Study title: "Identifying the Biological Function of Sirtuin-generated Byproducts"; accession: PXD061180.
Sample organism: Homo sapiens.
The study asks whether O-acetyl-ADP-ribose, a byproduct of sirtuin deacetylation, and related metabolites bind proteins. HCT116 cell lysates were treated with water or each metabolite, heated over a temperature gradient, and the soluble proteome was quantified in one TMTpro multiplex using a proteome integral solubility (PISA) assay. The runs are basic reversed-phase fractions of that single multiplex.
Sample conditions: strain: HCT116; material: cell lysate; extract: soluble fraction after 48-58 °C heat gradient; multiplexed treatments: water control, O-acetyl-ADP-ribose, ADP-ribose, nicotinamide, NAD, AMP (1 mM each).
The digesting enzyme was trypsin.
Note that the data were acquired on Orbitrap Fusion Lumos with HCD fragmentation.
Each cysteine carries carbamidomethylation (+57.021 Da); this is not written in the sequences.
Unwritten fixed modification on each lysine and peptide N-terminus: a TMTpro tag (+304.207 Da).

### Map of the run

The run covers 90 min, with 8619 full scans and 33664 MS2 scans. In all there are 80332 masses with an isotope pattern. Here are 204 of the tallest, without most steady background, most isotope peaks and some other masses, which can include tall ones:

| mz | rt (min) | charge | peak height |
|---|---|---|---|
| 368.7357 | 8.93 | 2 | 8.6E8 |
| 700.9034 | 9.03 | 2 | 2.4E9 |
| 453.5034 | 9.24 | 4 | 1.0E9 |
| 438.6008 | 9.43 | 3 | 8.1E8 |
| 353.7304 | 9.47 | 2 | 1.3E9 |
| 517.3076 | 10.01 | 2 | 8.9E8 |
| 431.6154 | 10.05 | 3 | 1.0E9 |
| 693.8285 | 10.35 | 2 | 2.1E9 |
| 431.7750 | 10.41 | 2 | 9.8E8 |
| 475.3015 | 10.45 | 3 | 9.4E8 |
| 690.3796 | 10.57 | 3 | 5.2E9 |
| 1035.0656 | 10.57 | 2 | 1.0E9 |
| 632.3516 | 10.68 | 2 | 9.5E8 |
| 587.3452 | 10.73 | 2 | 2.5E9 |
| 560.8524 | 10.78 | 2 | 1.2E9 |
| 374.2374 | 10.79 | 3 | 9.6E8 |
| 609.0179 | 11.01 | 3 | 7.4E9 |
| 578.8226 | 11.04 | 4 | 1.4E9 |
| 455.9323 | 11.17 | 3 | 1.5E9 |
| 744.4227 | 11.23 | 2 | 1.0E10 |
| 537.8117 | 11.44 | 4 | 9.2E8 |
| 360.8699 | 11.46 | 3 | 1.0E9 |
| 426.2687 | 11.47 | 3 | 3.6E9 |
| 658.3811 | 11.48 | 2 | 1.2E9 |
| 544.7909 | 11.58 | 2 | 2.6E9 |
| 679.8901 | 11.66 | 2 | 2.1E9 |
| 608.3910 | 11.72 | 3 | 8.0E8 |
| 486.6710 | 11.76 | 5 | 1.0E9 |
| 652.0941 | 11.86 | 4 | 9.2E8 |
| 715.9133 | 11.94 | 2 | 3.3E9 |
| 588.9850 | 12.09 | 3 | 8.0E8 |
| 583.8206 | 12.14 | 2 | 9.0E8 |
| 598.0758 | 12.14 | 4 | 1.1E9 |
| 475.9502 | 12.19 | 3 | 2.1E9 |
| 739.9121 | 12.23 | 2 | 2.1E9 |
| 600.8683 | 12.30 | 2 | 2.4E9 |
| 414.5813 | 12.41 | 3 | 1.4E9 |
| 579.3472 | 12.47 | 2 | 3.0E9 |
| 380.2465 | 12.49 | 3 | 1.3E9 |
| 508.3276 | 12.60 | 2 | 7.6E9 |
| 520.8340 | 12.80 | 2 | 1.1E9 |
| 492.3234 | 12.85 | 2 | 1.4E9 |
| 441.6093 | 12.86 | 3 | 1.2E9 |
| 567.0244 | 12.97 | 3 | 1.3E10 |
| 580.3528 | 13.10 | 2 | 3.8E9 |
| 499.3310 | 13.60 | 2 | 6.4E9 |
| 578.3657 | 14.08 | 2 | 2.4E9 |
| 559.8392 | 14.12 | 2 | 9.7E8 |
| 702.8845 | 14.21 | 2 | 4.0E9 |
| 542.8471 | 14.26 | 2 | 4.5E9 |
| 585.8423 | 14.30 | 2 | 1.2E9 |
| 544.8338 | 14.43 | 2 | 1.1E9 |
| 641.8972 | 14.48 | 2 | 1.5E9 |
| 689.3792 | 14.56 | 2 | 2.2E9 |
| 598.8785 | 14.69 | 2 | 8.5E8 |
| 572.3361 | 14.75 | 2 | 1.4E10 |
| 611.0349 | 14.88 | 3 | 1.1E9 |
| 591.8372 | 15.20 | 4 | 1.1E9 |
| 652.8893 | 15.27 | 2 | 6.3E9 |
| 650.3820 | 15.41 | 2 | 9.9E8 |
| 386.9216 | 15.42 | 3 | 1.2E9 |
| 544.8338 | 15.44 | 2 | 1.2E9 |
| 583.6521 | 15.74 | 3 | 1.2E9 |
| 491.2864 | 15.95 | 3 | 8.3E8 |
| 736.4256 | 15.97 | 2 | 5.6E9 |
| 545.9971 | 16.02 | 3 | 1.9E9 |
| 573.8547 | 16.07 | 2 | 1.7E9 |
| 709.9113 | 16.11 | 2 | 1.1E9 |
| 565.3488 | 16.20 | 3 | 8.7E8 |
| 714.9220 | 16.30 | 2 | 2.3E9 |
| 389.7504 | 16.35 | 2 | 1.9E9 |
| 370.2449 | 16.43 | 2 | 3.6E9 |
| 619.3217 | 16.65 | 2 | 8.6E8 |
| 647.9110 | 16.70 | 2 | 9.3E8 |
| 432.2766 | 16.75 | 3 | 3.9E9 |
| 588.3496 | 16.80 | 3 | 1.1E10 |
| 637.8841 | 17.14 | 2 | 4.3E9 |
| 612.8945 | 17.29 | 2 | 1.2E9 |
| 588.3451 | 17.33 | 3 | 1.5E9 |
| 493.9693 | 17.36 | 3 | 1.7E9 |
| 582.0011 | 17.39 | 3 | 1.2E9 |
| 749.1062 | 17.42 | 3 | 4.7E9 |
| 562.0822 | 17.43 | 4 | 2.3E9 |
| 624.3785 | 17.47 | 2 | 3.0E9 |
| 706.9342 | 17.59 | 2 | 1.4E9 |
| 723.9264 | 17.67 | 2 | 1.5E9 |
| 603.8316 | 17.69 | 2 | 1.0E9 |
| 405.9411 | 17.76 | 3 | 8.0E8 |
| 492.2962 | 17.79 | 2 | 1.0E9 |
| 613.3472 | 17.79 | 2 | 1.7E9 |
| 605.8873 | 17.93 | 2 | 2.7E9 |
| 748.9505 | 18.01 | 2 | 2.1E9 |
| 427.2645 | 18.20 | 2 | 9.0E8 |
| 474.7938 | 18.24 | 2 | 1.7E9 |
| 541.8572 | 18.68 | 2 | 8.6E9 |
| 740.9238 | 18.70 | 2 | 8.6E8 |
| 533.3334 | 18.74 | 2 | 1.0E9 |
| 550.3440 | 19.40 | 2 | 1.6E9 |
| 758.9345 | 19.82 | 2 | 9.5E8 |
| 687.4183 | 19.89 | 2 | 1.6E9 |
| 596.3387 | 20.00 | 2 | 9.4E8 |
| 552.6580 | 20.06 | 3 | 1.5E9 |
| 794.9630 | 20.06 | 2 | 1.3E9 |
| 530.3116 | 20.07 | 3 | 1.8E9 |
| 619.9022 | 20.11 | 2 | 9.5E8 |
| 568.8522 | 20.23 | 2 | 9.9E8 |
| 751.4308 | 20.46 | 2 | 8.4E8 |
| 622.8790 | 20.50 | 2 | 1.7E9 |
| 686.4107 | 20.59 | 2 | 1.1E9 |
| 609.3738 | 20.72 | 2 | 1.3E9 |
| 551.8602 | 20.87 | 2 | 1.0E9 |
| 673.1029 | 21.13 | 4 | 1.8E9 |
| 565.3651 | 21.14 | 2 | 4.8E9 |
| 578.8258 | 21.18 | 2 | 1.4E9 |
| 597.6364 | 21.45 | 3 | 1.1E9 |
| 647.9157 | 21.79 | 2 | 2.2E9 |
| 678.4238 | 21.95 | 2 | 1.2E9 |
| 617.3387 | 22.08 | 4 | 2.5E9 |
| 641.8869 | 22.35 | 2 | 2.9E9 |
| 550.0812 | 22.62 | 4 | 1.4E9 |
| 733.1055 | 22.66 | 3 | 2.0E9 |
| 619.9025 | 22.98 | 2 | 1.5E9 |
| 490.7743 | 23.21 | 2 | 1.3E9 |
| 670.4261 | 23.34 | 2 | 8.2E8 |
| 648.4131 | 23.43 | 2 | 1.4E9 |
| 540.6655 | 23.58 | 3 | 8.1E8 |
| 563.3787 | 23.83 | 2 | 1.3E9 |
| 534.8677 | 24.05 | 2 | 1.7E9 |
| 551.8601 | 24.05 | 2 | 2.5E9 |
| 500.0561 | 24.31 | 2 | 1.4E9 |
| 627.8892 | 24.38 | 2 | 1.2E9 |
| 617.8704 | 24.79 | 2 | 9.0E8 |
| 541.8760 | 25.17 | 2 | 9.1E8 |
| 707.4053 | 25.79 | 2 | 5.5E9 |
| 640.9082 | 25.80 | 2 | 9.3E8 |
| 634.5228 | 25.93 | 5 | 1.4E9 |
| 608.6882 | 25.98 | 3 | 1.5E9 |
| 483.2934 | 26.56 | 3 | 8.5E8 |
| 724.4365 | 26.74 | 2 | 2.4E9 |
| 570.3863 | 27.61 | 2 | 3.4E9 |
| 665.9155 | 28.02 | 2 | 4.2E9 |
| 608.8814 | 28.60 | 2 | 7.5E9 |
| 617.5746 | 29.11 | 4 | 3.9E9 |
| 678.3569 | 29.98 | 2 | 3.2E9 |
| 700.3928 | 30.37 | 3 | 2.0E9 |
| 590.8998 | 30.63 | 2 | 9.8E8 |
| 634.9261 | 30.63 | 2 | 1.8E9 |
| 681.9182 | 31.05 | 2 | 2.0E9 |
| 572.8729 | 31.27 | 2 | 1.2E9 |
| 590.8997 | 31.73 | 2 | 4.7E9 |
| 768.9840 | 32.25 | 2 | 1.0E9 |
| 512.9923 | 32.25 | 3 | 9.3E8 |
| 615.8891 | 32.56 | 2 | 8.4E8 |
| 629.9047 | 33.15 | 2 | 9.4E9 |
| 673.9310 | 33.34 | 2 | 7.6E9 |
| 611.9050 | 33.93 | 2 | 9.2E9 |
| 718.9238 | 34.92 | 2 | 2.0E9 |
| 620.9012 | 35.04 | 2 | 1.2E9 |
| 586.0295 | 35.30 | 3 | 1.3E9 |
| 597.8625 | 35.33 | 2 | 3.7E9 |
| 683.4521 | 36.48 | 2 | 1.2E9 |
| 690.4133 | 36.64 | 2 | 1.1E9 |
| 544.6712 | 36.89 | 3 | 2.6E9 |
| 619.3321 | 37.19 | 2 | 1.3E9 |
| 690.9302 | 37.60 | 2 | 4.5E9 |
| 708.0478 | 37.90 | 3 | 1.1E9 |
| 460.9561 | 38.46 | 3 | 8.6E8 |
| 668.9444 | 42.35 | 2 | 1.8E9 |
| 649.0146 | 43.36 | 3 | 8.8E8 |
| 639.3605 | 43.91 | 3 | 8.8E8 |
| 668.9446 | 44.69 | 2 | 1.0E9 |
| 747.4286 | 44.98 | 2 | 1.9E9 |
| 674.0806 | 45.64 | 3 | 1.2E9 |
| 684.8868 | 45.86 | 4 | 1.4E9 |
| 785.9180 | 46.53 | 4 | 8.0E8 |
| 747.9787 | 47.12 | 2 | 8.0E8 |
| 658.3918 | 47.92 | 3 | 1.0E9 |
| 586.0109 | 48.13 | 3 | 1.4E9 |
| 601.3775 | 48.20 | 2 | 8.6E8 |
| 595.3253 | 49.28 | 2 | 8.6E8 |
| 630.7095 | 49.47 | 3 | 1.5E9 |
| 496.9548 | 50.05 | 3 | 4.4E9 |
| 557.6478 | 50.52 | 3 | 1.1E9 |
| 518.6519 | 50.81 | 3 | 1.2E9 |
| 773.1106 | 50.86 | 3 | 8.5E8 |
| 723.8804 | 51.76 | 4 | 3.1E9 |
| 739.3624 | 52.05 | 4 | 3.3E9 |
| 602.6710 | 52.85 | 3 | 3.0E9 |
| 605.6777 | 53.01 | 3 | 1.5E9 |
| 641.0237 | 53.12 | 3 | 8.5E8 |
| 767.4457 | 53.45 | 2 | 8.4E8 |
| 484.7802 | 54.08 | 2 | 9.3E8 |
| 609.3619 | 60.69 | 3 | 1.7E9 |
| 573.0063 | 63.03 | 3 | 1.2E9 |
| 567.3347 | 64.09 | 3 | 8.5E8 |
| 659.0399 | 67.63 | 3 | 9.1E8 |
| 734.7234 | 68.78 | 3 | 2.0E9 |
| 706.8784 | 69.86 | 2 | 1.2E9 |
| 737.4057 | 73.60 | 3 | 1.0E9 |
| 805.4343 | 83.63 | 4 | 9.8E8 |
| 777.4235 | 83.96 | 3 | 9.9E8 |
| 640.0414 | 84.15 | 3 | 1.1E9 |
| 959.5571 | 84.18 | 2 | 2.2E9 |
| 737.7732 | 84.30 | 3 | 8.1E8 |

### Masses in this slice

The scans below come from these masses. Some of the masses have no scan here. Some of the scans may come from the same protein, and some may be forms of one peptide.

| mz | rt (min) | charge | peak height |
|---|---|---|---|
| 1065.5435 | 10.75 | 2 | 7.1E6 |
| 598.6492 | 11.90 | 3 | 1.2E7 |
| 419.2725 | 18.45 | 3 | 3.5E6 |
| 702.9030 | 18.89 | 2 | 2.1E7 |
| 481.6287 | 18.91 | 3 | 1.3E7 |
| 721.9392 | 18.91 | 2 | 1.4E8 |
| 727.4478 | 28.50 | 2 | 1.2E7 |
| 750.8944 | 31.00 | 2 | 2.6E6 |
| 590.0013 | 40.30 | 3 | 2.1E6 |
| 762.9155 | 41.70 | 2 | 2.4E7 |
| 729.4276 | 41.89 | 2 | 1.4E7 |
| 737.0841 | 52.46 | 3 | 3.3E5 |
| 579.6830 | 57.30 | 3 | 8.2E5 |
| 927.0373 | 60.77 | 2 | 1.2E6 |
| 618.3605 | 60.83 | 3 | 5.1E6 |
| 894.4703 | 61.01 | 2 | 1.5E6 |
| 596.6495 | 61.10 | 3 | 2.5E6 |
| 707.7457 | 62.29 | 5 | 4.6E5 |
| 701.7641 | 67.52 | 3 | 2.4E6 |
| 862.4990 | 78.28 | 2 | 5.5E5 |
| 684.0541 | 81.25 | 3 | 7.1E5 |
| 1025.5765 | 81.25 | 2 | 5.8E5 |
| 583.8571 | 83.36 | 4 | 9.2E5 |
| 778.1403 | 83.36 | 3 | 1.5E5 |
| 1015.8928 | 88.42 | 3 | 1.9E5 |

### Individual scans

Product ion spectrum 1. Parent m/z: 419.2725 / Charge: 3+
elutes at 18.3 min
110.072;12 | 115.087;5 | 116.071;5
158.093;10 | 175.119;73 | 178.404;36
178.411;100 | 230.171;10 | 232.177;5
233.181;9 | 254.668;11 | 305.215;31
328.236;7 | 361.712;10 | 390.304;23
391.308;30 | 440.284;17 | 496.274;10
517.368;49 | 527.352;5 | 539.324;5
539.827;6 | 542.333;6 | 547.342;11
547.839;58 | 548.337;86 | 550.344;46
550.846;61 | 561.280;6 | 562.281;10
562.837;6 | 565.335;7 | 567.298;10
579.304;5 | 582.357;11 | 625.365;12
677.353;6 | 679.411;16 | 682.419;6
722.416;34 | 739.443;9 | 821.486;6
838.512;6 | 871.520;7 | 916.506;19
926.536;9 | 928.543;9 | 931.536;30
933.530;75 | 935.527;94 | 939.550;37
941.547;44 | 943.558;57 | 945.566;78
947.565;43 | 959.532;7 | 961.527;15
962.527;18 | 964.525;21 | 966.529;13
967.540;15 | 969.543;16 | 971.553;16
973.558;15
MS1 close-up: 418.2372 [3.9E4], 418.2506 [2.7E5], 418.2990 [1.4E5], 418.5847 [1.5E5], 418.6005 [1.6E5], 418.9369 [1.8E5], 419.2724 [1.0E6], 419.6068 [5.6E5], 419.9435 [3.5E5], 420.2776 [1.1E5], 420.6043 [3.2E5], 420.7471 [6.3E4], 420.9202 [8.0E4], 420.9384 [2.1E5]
Peak annotations: none
What it could be: unassigned

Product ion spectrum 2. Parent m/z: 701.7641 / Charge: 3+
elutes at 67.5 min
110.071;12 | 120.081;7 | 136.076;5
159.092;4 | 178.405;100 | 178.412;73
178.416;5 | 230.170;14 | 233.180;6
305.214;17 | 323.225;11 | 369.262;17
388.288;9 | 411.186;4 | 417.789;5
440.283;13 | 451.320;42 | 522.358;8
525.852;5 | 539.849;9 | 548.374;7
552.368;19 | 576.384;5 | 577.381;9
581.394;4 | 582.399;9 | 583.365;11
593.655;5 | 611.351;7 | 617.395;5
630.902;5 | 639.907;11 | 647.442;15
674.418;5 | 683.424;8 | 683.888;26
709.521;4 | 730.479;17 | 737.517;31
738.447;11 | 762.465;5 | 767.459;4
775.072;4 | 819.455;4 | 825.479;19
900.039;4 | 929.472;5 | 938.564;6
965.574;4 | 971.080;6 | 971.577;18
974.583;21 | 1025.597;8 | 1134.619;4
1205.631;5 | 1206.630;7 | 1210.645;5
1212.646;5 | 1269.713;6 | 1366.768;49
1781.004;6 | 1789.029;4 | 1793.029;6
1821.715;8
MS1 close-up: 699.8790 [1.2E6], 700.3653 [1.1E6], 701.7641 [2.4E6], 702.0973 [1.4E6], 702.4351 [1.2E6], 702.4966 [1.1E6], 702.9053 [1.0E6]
Peak annotations: 1366.768 [y9] | 451.320 [y1] | 737.517 [b1] | 683.888 [y9²⁺] | 825.479 [y4] | 552.368 [y2] | 305.214 [whole tag] | 369.262 [b1²⁺] | 639.907 [b6²⁺] | 583.365 [b5²⁺] | 738.447 [y3] | 539.849 [b4²⁺] | 1025.597 [y6] | 683.424 [b7²⁺] | 120.081 [F immonium] | 938.564 [y5] | 1269.713 [y8] | 417.789 [b2²⁺] | 630.902 [b6-H2O²⁺] | 674.418 [b7-H2O²⁺] | 709.521 [a1] | 767.459 [b8-H2O²⁺] | 159.092 [W immonium]
What it could be:
* KPPFSLSWTK [99%]

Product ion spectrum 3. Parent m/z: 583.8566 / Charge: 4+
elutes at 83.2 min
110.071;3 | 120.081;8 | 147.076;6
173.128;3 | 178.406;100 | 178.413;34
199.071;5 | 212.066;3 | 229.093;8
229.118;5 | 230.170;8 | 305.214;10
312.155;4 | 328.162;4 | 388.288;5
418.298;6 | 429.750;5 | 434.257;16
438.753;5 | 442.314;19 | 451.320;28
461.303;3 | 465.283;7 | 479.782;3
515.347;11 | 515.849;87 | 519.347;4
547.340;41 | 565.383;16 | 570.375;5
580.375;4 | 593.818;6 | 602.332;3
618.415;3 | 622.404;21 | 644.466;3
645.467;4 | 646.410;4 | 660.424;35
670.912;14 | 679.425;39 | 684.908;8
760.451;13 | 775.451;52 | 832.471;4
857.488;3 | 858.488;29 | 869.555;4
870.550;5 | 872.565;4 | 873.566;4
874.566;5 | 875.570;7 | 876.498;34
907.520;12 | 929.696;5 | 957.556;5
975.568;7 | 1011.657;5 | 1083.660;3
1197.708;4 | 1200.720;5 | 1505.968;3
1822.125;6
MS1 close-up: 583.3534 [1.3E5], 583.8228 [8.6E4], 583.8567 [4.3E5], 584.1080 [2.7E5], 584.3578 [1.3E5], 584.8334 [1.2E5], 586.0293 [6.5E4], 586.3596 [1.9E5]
Peak annotations: 515.849 [y3²⁺] | 775.451 [b4] | 547.340 [b2] | 679.425 [y6²⁺] | 660.424 [b3] | 876.498 [b5] | 858.488 [b5-H2O] | 451.320 [y1] | 622.404 [y5²⁺] | 442.314 [y2²⁺] | 565.383 [y4²⁺] | 434.257 [b1] | 670.912 [y6-NH3²⁺] | 305.214 [whole tag] | 229.093 [int(NN)] | 120.081 [F immonium] | 975.568 [b6] | 229.118 [int(LD)] | 957.556 [b6-H2O] | 580.375 [int(FK)] | 328.162 [int(VNN)] | 519.347 [a2]
What it could be:
* ELLDTVNNVFKK [99%]

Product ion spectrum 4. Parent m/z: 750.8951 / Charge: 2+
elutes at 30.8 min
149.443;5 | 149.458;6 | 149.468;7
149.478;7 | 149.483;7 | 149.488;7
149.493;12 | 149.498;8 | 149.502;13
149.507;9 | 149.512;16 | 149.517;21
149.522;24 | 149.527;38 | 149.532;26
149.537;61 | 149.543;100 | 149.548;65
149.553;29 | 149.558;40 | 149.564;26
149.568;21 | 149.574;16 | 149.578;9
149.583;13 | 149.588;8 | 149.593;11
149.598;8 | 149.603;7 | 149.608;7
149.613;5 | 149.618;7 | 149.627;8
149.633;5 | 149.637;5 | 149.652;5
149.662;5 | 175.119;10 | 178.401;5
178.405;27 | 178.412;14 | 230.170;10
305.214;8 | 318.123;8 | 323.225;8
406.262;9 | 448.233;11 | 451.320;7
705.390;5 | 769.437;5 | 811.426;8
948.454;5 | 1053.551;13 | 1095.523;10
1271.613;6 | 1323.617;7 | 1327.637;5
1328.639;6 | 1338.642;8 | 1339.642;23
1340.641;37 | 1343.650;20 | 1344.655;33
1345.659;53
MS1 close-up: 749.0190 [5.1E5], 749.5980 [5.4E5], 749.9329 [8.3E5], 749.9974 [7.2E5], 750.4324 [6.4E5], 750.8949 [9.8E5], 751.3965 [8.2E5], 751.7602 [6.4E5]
Peak annotations: 1053.551 [b7] | 448.233 [y3] | 175.119 [y1] | 1095.523 [y9] | 406.262 [b1] | 811.426 [b5] | 305.214 [whole tag] | 318.123 [y2-NH3] | 948.454 [y8]
What it could be:
* TFNGSIELCR [90%]

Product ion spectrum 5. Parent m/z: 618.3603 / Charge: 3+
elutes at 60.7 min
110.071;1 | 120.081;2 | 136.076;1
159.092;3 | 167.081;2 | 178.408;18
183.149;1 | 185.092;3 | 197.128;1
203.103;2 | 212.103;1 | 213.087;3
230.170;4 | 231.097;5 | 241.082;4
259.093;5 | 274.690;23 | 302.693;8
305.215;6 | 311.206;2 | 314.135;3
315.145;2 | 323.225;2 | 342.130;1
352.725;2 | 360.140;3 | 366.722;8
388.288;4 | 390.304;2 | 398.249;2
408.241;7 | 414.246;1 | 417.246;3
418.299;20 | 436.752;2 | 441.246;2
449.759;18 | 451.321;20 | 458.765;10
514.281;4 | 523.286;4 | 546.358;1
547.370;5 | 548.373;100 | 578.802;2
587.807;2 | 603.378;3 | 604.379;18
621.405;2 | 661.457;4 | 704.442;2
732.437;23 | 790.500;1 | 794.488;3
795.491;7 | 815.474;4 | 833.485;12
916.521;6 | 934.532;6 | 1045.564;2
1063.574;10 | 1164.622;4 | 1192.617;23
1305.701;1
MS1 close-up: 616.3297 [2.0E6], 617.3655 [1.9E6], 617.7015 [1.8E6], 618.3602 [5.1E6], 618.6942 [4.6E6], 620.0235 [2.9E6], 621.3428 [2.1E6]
Peak annotations: 548.373 [y2] | 1192.617 [b7] | 274.690 [y2²⁺] | 732.437 [b3] | 451.321 [y1] | 418.299 [b1] | 604.379 [b2] | 833.485 [b4] | 1063.574 [b6] | 934.532 [b5] | 305.215 [whole tag] | 916.521 [b5-H2O] | 259.093 [int(EE)] | 231.097 [int(TE)] | 815.474 [b4-H2O] | 1164.622 [a7] | 661.457 [y3] | 241.082 [int(EE-H2O)] | 159.092 [W immonium] | 185.092 [int(TT-H2O)] | 360.140 [int(TEE)] | 213.087 [int(TE-H2O)] | 203.103 [int(TT)] | 390.304 [a1] | 704.442 [a3] | 315.145 [int(WQ)] | 1045.564 [b6-H2O] | 1305.701 [b8] | 790.500 [y4] | 342.130 [int(TEE-H2O)]
What it could be:
* LWQTTEEIPK [99%]

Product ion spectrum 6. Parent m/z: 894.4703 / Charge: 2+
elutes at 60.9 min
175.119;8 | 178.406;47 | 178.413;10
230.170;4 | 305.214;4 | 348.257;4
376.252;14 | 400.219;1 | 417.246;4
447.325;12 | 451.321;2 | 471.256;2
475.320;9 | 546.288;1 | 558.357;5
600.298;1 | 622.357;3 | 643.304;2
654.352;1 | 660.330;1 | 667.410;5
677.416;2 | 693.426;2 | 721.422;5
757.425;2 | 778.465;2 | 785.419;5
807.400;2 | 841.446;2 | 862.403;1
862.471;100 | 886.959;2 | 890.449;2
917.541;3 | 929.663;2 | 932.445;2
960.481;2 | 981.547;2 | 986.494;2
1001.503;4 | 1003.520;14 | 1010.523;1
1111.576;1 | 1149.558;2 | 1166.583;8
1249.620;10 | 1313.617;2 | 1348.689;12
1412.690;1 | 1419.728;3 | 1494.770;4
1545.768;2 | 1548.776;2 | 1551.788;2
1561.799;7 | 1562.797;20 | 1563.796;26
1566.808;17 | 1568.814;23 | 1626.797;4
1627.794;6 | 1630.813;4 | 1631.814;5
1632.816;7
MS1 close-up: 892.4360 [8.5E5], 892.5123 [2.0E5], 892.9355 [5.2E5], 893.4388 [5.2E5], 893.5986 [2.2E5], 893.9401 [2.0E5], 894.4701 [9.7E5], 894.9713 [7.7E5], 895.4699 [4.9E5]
Peak annotations: 862.471 [parent-CH4SO²⁺] | 376.252 [b1] | 1003.520 [y8] | 447.325 [a2] | 1348.689 [y11-CH4SO] | 1249.620 [y10-CH4SO] | 475.320 [b2] | 175.119 [y1] | 1166.583 [y9] | 558.357 [b3-CH4SO] | 785.419 [b4] | 721.422 [b4-CH4SO] | 348.257 [a1] | 417.246 [y3] | 305.214 [whole tag] | 622.357 [b3] | 917.541 [b6-CH4SO] | 986.494 [y8-NH3] | 1149.558 [y9-NH3] | 1313.617 [y10] | 643.304 [y5-NH3] | 807.400 [y6] | 981.547 [b6] | 757.425 [a4] | 400.219 [y3-NH3] | 1412.690 [y11] | 546.288 [y4] | 660.330 [y5]
What it could be:
* AVM[+15.9949]YPVFNELER [99%]

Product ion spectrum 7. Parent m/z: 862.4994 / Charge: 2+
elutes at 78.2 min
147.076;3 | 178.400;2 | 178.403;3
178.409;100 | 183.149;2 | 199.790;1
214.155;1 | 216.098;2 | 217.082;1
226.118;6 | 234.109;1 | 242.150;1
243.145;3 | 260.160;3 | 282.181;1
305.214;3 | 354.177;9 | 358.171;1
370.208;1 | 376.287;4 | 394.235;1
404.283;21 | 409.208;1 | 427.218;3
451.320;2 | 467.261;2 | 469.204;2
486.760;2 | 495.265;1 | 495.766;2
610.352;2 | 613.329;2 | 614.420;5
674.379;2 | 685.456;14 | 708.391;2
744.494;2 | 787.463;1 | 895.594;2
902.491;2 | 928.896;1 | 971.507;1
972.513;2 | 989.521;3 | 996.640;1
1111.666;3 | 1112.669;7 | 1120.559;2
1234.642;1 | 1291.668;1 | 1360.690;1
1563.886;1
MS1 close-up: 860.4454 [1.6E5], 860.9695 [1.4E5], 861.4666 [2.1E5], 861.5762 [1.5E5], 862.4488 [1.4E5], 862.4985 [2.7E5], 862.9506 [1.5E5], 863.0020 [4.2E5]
Peak annotations: 404.283 [b1] | 685.456 [b4] | 354.177 [int(PQQ)] | 614.420 [b3] | 376.287 [a1] | 1111.666 [b8] | 427.218 [int(PITD)] | 305.214 [whole tag] | 147.076 [y1] | 260.160 [y2] | 895.594 [b6] | 613.329 [y5] | 467.261 [int(PQQL)] | 469.204 [int(DPQQ)] | 370.208 [y3-H2O] | 242.150 [y2-H2O] | 282.181 [int(PLA)] | 996.640 [b7]
What it could be:
* VPLAPITDPQQLQ [99%]

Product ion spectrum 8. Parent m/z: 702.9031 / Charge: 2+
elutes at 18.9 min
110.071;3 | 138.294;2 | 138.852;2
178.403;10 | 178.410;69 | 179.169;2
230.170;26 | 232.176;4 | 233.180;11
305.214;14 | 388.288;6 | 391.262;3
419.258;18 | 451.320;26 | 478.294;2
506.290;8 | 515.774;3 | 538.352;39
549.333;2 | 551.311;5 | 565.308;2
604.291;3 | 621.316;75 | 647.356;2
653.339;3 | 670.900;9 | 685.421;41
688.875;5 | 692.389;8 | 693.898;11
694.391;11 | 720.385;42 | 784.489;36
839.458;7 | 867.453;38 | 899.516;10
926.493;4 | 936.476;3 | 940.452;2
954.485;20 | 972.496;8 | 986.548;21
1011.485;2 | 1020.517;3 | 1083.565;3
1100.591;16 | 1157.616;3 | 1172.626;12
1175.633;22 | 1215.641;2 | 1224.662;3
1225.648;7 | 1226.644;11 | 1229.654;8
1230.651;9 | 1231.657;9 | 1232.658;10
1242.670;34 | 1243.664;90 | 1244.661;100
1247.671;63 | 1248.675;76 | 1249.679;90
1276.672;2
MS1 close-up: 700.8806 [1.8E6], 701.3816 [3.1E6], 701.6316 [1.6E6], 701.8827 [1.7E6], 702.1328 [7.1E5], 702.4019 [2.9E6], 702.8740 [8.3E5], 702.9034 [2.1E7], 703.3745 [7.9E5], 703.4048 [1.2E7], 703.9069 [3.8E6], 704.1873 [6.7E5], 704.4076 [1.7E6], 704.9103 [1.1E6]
Peak annotations: 621.316 [b3] | 720.385 [b4] | 685.421 [y3] | 538.352 [y2] | 867.453 [b5] | 784.489 [y4] | 451.320 [y1] | 986.548 [y6] | 954.485 [b6] | 419.258 [b1] | 305.214 [whole tag] | 694.391 [parent-NH3²⁺] | 693.898 [parent-H2O²⁺] | 899.516 [y5] | 692.389 [a4] | 506.290 [b2] | 839.458 [a5] | 926.493 [a6] | 391.262 [a1] | 936.476 [b6-H2O] | 604.291 [b3-NH3] | 478.294 [a2]
What it could be:
* NSDVFSK [99%]

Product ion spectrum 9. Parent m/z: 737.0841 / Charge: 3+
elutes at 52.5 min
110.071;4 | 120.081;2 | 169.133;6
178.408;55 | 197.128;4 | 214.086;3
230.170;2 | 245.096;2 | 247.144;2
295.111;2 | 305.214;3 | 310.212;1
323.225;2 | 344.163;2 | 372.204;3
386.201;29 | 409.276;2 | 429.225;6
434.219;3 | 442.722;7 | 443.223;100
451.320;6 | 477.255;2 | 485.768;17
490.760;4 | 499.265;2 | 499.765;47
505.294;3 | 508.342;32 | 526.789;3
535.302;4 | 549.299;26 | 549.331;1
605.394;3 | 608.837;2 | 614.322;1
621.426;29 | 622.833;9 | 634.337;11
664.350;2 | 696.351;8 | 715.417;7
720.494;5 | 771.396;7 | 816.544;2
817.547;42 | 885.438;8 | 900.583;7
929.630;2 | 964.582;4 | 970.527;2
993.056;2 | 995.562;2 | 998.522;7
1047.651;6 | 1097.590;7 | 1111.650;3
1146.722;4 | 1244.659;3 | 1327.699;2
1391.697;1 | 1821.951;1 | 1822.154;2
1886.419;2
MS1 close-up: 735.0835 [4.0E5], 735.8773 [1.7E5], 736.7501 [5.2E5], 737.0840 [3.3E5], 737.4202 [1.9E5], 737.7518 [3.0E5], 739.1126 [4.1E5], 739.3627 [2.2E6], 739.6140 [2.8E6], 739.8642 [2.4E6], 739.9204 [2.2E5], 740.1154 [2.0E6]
Peak annotations: 443.223 [b5²⁺] | 499.765 [b6²⁺] | 817.547 [y5] | 508.342 [y2] | 386.201 [b4²⁺] | 621.426 [y3] | 549.299 [b7²⁺] | 634.337 [b3] | 622.833 [b8²⁺] | 696.351 [b9²⁺] | 885.438 [b5] | 1097.590 [b7] | 715.417 [parent-CH4SO³⁺] | 998.522 [b6] | 771.396 [b4] | 900.583 [y6-CH4SO] | 451.320 [y1] | 169.133 [int(PV-CO)] | 1047.651 [y7-CH4SO] | 720.494 [y4] | 110.071 [H immonium] | 197.128 [int(PV)] | 490.760 [b6-H2O²⁺] | 964.582 [y6] | 1146.722 [y8-CH4SO] | 1111.650 [y7] | 505.294 [b2] | 1244.659 [b8] | 434.219 [b5-H2O²⁺] | 305.214 [whole tag] | 295.111 [int(FM[+15.9949])] | 409.276 [y5²⁺] | 245.096 [int(M[+15.9949]P)] | 120.081 [F immonium] | 970.527 [a6] | 1327.699 [b9-CH4SO] | 344.163 [int(M[+15.9949]PV)] | 247.144 [int(VF)] | 310.212 [int(PVI)] | 1391.697 [b9] | 614.322 [b8-NH3²⁺]
What it could be:
* AEEHNIVFM[+15.9949]PVIGK via the M+1 peak [99%]

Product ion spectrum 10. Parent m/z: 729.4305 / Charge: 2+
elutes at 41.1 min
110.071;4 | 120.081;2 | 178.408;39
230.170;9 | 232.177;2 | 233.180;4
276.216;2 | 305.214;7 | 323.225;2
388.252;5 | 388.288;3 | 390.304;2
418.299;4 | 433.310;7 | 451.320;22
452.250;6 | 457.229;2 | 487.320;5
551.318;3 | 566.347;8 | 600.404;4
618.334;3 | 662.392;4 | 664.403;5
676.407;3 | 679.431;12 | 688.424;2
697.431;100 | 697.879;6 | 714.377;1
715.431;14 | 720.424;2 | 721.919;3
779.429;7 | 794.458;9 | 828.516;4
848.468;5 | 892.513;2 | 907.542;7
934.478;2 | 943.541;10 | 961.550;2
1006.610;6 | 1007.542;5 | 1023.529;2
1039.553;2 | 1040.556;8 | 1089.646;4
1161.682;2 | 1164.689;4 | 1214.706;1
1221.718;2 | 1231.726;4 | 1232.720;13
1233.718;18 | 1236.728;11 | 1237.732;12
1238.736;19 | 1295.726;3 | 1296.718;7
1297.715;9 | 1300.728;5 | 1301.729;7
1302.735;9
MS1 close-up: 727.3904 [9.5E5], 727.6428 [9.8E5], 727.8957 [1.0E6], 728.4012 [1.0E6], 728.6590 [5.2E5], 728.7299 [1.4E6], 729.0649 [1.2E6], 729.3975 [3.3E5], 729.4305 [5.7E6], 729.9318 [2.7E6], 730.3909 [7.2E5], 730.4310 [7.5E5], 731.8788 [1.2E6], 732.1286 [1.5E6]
Peak annotations: 697.431 [parent-CH4SO²⁺] | 451.320 [y1] | 715.431 [b4-CH4SO] | 679.431 [y3] | 943.541 [b6-CH4SO] | 794.458 [y4] | 566.347 [y2] | 305.214 [whole tag] | 433.310 [y1-H2O] | 907.542 [y5] | 779.429 [b4] | 452.250 [b1] | 1006.610 [y6] | 1007.542 [b6] | 664.403 [b3] | 487.320 [b2-CH4SO] | 600.404 [b3-CH4SO] | 828.516 [b5-CH4SO] | 551.318 [b2] | 892.513 [b5] | 720.424 [parent-H2O²⁺]
What it could be:
* M[+15.9949]VLDIDK [99%]

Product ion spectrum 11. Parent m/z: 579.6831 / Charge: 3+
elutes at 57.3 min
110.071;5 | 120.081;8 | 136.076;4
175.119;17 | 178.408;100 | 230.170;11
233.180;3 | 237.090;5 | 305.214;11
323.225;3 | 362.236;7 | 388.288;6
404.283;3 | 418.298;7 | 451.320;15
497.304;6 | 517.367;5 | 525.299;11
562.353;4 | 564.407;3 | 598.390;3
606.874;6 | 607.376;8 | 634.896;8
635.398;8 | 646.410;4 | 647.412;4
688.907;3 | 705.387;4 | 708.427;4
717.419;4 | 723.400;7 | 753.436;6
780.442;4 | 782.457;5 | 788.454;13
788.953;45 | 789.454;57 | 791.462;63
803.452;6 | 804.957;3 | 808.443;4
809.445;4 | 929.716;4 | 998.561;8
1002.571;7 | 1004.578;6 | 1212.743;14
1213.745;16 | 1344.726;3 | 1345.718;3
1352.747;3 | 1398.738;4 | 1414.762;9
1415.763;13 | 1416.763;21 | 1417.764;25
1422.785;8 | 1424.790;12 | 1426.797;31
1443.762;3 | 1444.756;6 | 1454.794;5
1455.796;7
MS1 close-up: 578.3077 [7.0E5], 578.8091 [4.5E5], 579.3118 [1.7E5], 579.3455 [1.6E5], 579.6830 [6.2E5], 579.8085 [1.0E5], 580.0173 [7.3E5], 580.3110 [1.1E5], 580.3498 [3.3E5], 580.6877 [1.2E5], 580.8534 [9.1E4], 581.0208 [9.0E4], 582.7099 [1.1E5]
Peak annotations: 175.119 [y1] | 1213.745 [y7 isotope] | 1212.743 [y7] | 525.299 [b2] | 305.214 [whole tag] | 607.376 [y7²⁺ isotope] | 120.081 [F immonium] | 635.398 [b6²⁺ isotope] | 634.896 [b6²⁺] | 723.400 [b4] | 362.236 [b1] | 497.304 [a2] | 606.874 [y7²⁺] | 136.076 [Y immonium] | 705.387 [b4-H2O] | 708.427 [b7²⁺]
What it could be:
* GYPTIKFFR [90%]

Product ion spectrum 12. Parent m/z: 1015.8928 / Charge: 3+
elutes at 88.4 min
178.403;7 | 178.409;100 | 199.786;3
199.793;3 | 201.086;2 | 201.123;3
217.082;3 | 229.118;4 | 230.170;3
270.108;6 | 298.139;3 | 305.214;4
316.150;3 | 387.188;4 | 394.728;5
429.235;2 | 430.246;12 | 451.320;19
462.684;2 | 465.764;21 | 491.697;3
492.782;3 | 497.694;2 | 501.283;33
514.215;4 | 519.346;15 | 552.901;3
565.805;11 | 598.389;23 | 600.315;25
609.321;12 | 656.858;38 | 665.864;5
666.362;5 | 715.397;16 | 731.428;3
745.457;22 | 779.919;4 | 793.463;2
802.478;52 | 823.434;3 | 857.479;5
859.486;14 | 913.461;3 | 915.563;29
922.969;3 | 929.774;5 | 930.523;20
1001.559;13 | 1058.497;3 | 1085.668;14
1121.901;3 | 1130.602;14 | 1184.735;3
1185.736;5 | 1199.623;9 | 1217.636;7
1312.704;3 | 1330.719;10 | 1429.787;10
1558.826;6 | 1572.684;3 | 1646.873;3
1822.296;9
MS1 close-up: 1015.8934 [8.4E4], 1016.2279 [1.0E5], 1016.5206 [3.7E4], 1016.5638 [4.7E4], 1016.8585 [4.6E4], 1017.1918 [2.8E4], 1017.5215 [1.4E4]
Peak annotations: 802.478 [y4] | 915.563 [y5] | 598.389 [y2] | 745.457 [y3] | 930.523 [b7] | 451.320 [y1] | 519.346 [b2] | 1085.668 [y7] | 859.486 [b6] | 1130.602 [b9] | 1001.559 [b8] | 1429.787 [b12] | 1330.719 [b11] | 1199.623 [b10-H2O] | 1217.636 [b10] | 270.108 [int(PDG)] | 1558.826 [b13] | 387.188 [int(SEVA)] | 229.118 [int(VE)] | 305.214 [whole tag] | 1312.704 [b11-H2O] | 217.082 [int(ES)] | 731.428 [b4] | 298.139 [int(VES-H2O)] | 316.150 [int(VES)] | 201.123 [int(SL)] | 1184.735 [y8] | 429.235 [int(ESLV)] | 201.086 [int(AE)]
What it could be:
* TLPDGAAAESLVESSEVAVIGFFK [99%]

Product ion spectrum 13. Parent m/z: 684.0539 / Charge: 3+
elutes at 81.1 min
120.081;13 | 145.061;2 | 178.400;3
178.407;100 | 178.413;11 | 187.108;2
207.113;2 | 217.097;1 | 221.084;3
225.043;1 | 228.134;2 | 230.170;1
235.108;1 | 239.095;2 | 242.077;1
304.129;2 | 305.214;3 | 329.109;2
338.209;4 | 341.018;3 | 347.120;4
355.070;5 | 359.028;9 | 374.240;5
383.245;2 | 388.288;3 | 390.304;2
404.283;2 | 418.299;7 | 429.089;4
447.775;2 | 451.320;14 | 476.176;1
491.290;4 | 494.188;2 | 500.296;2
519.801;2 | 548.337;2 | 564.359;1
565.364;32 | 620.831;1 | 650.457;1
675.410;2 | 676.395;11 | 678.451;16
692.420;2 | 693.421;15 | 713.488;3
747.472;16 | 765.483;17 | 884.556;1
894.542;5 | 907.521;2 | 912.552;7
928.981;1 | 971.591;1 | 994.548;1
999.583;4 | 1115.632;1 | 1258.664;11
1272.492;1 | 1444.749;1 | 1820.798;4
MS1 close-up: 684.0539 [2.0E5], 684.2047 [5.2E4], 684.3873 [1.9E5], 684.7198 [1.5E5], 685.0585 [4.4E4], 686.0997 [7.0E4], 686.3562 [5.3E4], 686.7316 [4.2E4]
Peak annotations: 565.364 [b2] | 765.483 [b4] | 747.472 [b4-H2O] | 678.451 [b3] | 693.421 [y3] | 451.320 [y1] | 120.081 [F immonium] | 1258.664 [b9] | 676.395 [y3-NH3] | 418.299 [b1] | 912.552 [b5] | 894.542 [b5-H2O] | 999.583 [b6] | 347.120 [int(SGSD)] | 305.214 [whole tag] | 548.337 [y2-NH3] | 145.061 [int(SG)] | 207.113 [int(SF-CO)] | 228.134 [int(VQ)] | 675.410 [y3-H2O] | 390.304 [a1] | 907.521 [y5] | 217.097 [int(SF-H2O)] | 650.457 [a3] | 884.556 [a5] | 994.548 [y6] | 235.108 [int(SF)] | 971.591 [a6]
What it could be:
* LFLSFSGSDVQNK [99%]

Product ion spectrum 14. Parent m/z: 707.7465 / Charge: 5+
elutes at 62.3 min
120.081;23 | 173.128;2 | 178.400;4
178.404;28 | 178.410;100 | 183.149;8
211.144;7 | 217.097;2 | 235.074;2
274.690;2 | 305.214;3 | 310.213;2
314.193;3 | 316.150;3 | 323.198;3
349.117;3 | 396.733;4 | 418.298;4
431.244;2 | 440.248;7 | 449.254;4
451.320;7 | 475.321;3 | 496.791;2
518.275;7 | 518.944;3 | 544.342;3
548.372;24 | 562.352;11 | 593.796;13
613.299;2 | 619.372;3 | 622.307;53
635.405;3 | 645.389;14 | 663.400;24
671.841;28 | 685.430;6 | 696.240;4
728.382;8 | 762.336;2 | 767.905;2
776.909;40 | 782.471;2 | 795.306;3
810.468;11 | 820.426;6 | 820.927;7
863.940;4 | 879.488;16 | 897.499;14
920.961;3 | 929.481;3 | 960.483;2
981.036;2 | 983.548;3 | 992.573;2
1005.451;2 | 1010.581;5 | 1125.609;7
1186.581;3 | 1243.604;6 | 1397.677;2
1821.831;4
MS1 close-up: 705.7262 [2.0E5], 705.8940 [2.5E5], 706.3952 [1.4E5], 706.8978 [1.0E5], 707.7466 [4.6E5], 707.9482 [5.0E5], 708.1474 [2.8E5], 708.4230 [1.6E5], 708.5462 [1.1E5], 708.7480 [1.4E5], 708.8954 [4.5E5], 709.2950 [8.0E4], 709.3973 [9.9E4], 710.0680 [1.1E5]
Peak annotations: 622.307 [y8²⁺] | 776.909 [y11²⁺] | 671.841 [y9²⁺] | 548.372 [y2] | 663.400 [b4] | 120.081 [F immonium] | 879.488 [b6-H2O] | 897.499 [b6] | 645.389 [b4-H2O] | 593.796 [y7²⁺] | 810.468 [b5] | 562.352 [b3] | 183.149 [int(PL-CO)] | 728.382 [y10²⁺] | 451.320 [y1] | 518.275 [y11³⁺] | 1125.609 [b8] | 820.927 [y12²⁺ isotope] | 211.144 [int(PL)] | 1243.604 [y8] | 820.426 [y12²⁺] | 685.430 [y3] | 1010.581 [b7] | 863.940 [y13²⁺] | 418.298 [b1] | 1186.581 [y7] | 544.342 [b3-H2O] | 349.117 [int(SM[+15.9949]N)] | 316.150 [int(SLD)] | 475.321 [b2] | 920.961 [y14²⁺] | 635.405 [a4] | 305.214 [whole tag] | 613.299 [y8-H2O²⁺] | 992.573 [b7-H2O] | 767.905 [y11-H2O²⁺] | 782.471 [a5] | 960.483 [y5] | 235.074 [int(SM[+15.9949])] | 274.690 [y2²⁺] | 310.213 [int(PLV)]
What it could be:
* LGSTFSLDTSM[+15.9949]SM[+15.9949]NSSPLVGPECDHPK [99%]

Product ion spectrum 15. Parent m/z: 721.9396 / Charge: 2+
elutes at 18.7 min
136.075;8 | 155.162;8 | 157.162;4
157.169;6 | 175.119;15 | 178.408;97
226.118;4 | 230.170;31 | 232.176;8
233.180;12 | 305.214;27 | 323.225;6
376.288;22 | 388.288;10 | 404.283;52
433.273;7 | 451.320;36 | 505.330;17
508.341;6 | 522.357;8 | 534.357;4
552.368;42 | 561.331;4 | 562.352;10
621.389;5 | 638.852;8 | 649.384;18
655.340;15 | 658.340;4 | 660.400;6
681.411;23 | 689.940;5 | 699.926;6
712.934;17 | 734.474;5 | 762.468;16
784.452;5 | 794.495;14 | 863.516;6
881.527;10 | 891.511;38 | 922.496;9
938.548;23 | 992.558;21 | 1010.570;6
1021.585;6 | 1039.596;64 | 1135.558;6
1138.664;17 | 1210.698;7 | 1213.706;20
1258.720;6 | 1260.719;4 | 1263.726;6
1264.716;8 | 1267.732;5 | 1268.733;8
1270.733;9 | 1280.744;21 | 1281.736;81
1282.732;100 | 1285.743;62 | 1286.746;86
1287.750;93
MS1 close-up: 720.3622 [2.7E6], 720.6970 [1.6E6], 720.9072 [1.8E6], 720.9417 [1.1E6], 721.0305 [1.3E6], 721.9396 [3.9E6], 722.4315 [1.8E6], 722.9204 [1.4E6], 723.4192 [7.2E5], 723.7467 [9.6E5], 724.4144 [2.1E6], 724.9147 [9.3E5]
Peak annotations: 1039.596 [y7] | 404.283 [b1] | 552.368 [y2] | 891.511 [b6] | 451.320 [y1] | 305.214 [whole tag] | 681.411 [y3] | 938.548 [y6] | 376.288 [a1] | 992.558 [b7] | 649.384 [b4] | 712.934 [parent-H2O²⁺] | 505.330 [b2] | 762.468 [b5] | 794.495 [y4] | 562.352 [b3] | 881.527 [y5] | 1021.585 [y7-H2O] | 863.516 [y5-H2O] | 621.389 [a4] | 734.474 [a5] | 534.357 [a3]
What it could be:
* VTGSLETK [99%]

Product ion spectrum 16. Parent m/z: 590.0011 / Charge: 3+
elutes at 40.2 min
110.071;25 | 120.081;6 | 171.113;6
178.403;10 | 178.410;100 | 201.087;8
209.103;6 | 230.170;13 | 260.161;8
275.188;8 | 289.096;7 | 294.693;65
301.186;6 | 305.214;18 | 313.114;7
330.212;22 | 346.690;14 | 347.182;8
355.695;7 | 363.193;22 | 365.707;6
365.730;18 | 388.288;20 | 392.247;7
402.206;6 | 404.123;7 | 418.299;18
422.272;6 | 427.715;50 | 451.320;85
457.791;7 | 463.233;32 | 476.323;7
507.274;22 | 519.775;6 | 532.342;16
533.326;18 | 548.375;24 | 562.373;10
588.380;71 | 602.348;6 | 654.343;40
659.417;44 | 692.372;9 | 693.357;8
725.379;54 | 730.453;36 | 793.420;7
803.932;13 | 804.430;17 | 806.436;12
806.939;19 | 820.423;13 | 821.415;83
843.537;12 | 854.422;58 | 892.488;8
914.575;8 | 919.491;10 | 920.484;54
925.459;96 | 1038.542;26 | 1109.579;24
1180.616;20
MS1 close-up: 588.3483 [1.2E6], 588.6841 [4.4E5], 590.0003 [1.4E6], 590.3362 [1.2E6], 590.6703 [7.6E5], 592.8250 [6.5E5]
Peak annotations: 925.459 [b6] | 451.320 [y1] | 588.380 [y2] | 294.693 [y2²⁺] | 854.422 [b5] | 725.379 [b4] | 659.417 [y3] | 654.343 [b3] | 730.453 [y4] | 1038.542 [b7] | 110.071 [H immonium] | 1109.579 [b8] | 330.212 [y3²⁺] | 507.274 [b2] | 1180.616 [b9] | 305.214 [whole tag] | 365.730 [y4²⁺] | 843.537 [y5] | 201.087 [int(AE)] | 914.575 [y6] | 457.791 [y6²⁺] | 392.247 [b1] | 422.272 [y5²⁺] | 120.081 [F immonium] | 209.103 [int(AH)]
What it could be:
* SN[+0.9840]FAEALAAHK [99%]

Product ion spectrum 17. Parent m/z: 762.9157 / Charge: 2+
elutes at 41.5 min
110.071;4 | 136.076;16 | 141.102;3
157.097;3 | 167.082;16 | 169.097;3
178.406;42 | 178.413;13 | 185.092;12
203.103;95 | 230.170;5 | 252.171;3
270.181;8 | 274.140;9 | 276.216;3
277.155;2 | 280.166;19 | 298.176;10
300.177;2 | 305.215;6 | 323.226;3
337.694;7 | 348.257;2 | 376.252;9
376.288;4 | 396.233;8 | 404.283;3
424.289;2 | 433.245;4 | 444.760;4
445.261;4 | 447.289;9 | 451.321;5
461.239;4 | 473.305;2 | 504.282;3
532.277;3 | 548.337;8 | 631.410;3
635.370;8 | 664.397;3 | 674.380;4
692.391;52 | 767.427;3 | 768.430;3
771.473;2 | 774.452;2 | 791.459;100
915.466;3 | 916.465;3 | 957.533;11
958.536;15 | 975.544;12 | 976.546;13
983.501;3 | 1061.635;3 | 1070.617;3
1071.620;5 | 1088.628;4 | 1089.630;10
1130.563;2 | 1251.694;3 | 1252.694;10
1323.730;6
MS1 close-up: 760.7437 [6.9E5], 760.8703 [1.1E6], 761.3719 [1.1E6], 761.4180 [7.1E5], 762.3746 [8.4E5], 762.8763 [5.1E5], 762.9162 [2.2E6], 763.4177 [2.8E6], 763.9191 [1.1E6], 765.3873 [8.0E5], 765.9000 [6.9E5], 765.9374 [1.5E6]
Peak annotations: 791.459 [b6] | 203.103 [y2] | 692.391 [b5] | 280.166 [int(PSI-H2O)] | 136.076 [Y immonium] | 976.546 [b8 isotope] | 185.092 [y2-H2O] | 975.544 [b8] | 957.533 [b8-H2O] | 298.176 [int(PSI)] | 274.140 [y3] | 376.252 [b1] | 447.289 [b2] | 635.370 [b4] | 548.337 [b3] | 305.215 [whole tag] | 674.380 [b5-H2O] | 1088.628 [b9] | 461.239 [int(PSIY)] | 169.097 [int(AP)] | 157.097 [int(GV)] | 141.102 [int(AP-CO)] | 664.397 [a5] | 1070.617 [b9-H2O] | 532.277 [y5-H2O] | 1251.694 [b10] | 348.257 [a1] | 277.155 [int(IY)]
What it could be:
* AATSGVPSIYAPS [99%]

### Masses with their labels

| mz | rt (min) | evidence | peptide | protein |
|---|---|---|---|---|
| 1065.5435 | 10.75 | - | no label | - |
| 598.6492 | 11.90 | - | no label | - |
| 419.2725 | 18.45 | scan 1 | no label | - |
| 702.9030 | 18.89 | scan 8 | NSDVFSK | P4HB |
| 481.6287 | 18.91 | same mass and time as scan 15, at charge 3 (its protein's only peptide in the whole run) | VTGSLETK | VDAC1 (rests on one peptide) |
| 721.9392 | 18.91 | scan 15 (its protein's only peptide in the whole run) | VTGSLETK | VDAC1 (rests on one peptide) |
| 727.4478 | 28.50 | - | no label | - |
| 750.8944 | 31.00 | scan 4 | TFNGSIELCR | ARHGEF2 |
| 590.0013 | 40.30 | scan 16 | SN[+0.9840]FAEALAAHK | P4HB |
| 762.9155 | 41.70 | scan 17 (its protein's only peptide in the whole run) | AATSGVPSIYAPS | LSR (rests on one peptide) |
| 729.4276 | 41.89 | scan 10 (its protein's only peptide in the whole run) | M[+15.9949]VLDIDK | ROCK1 (or a close relative) (rests on one peptide) |
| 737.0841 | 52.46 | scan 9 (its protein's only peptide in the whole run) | AEEHNIVFM[+15.9949]PVIGK via the M+1 peak | TFIP11 (rests on one peptide) |
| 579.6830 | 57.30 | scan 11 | GYPTIKFFR | P4HB |
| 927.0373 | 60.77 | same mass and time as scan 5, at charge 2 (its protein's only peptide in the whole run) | LWQTTEEIPK | MRPL37 (rests on one peptide) |
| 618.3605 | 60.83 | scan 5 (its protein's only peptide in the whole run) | LWQTTEEIPK | MRPL37 (rests on one peptide) |
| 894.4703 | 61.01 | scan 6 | AVM[+15.9949]YPVFNELER | PDCD10 |
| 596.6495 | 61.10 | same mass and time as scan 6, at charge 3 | AVM[+15.9949]YPVFNELER | PDCD10 |
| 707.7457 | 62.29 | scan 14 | LGSTFSLDTSM[+15.9949]SM[+15.9949]NSSPLVGPECDHPK | CBL |
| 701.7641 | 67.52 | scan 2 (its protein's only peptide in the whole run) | KPPFSLSWTK | HBS1L (rests on one peptide) |
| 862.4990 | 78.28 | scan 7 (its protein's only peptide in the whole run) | VPLAPITDPQQLQ | RRM2 (rests on one peptide) |
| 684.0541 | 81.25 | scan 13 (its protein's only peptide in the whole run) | LFLSFSGSDVQNK | SNX8 (rests on one peptide) |
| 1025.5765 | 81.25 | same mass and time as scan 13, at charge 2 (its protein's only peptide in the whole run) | LFLSFSGSDVQNK | SNX8 (rests on one peptide) |
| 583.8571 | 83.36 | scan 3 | ELLDTVNNVFKK | PDCD10 |
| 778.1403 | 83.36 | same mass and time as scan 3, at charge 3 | ELLDTVNNVFKK | PDCD10 |
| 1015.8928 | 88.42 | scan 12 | TLPDGAAAESLVESSEVAVIGFFK | P4HB |

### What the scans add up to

- Scans 3 and 6: 2 peptides of Programmed cell death protein 10 (PDCD10, Q9BUL8). These scans cover residues 24-35 and 140-151 of its 212 residues.
- Scans 8, 11, 12 and 16: 4 peptides of Protein disulfide-isomerase (P4HB, P07237). These scans cover residues 32-42, 98-106, 139-162 and 189-195 of its 508 residues.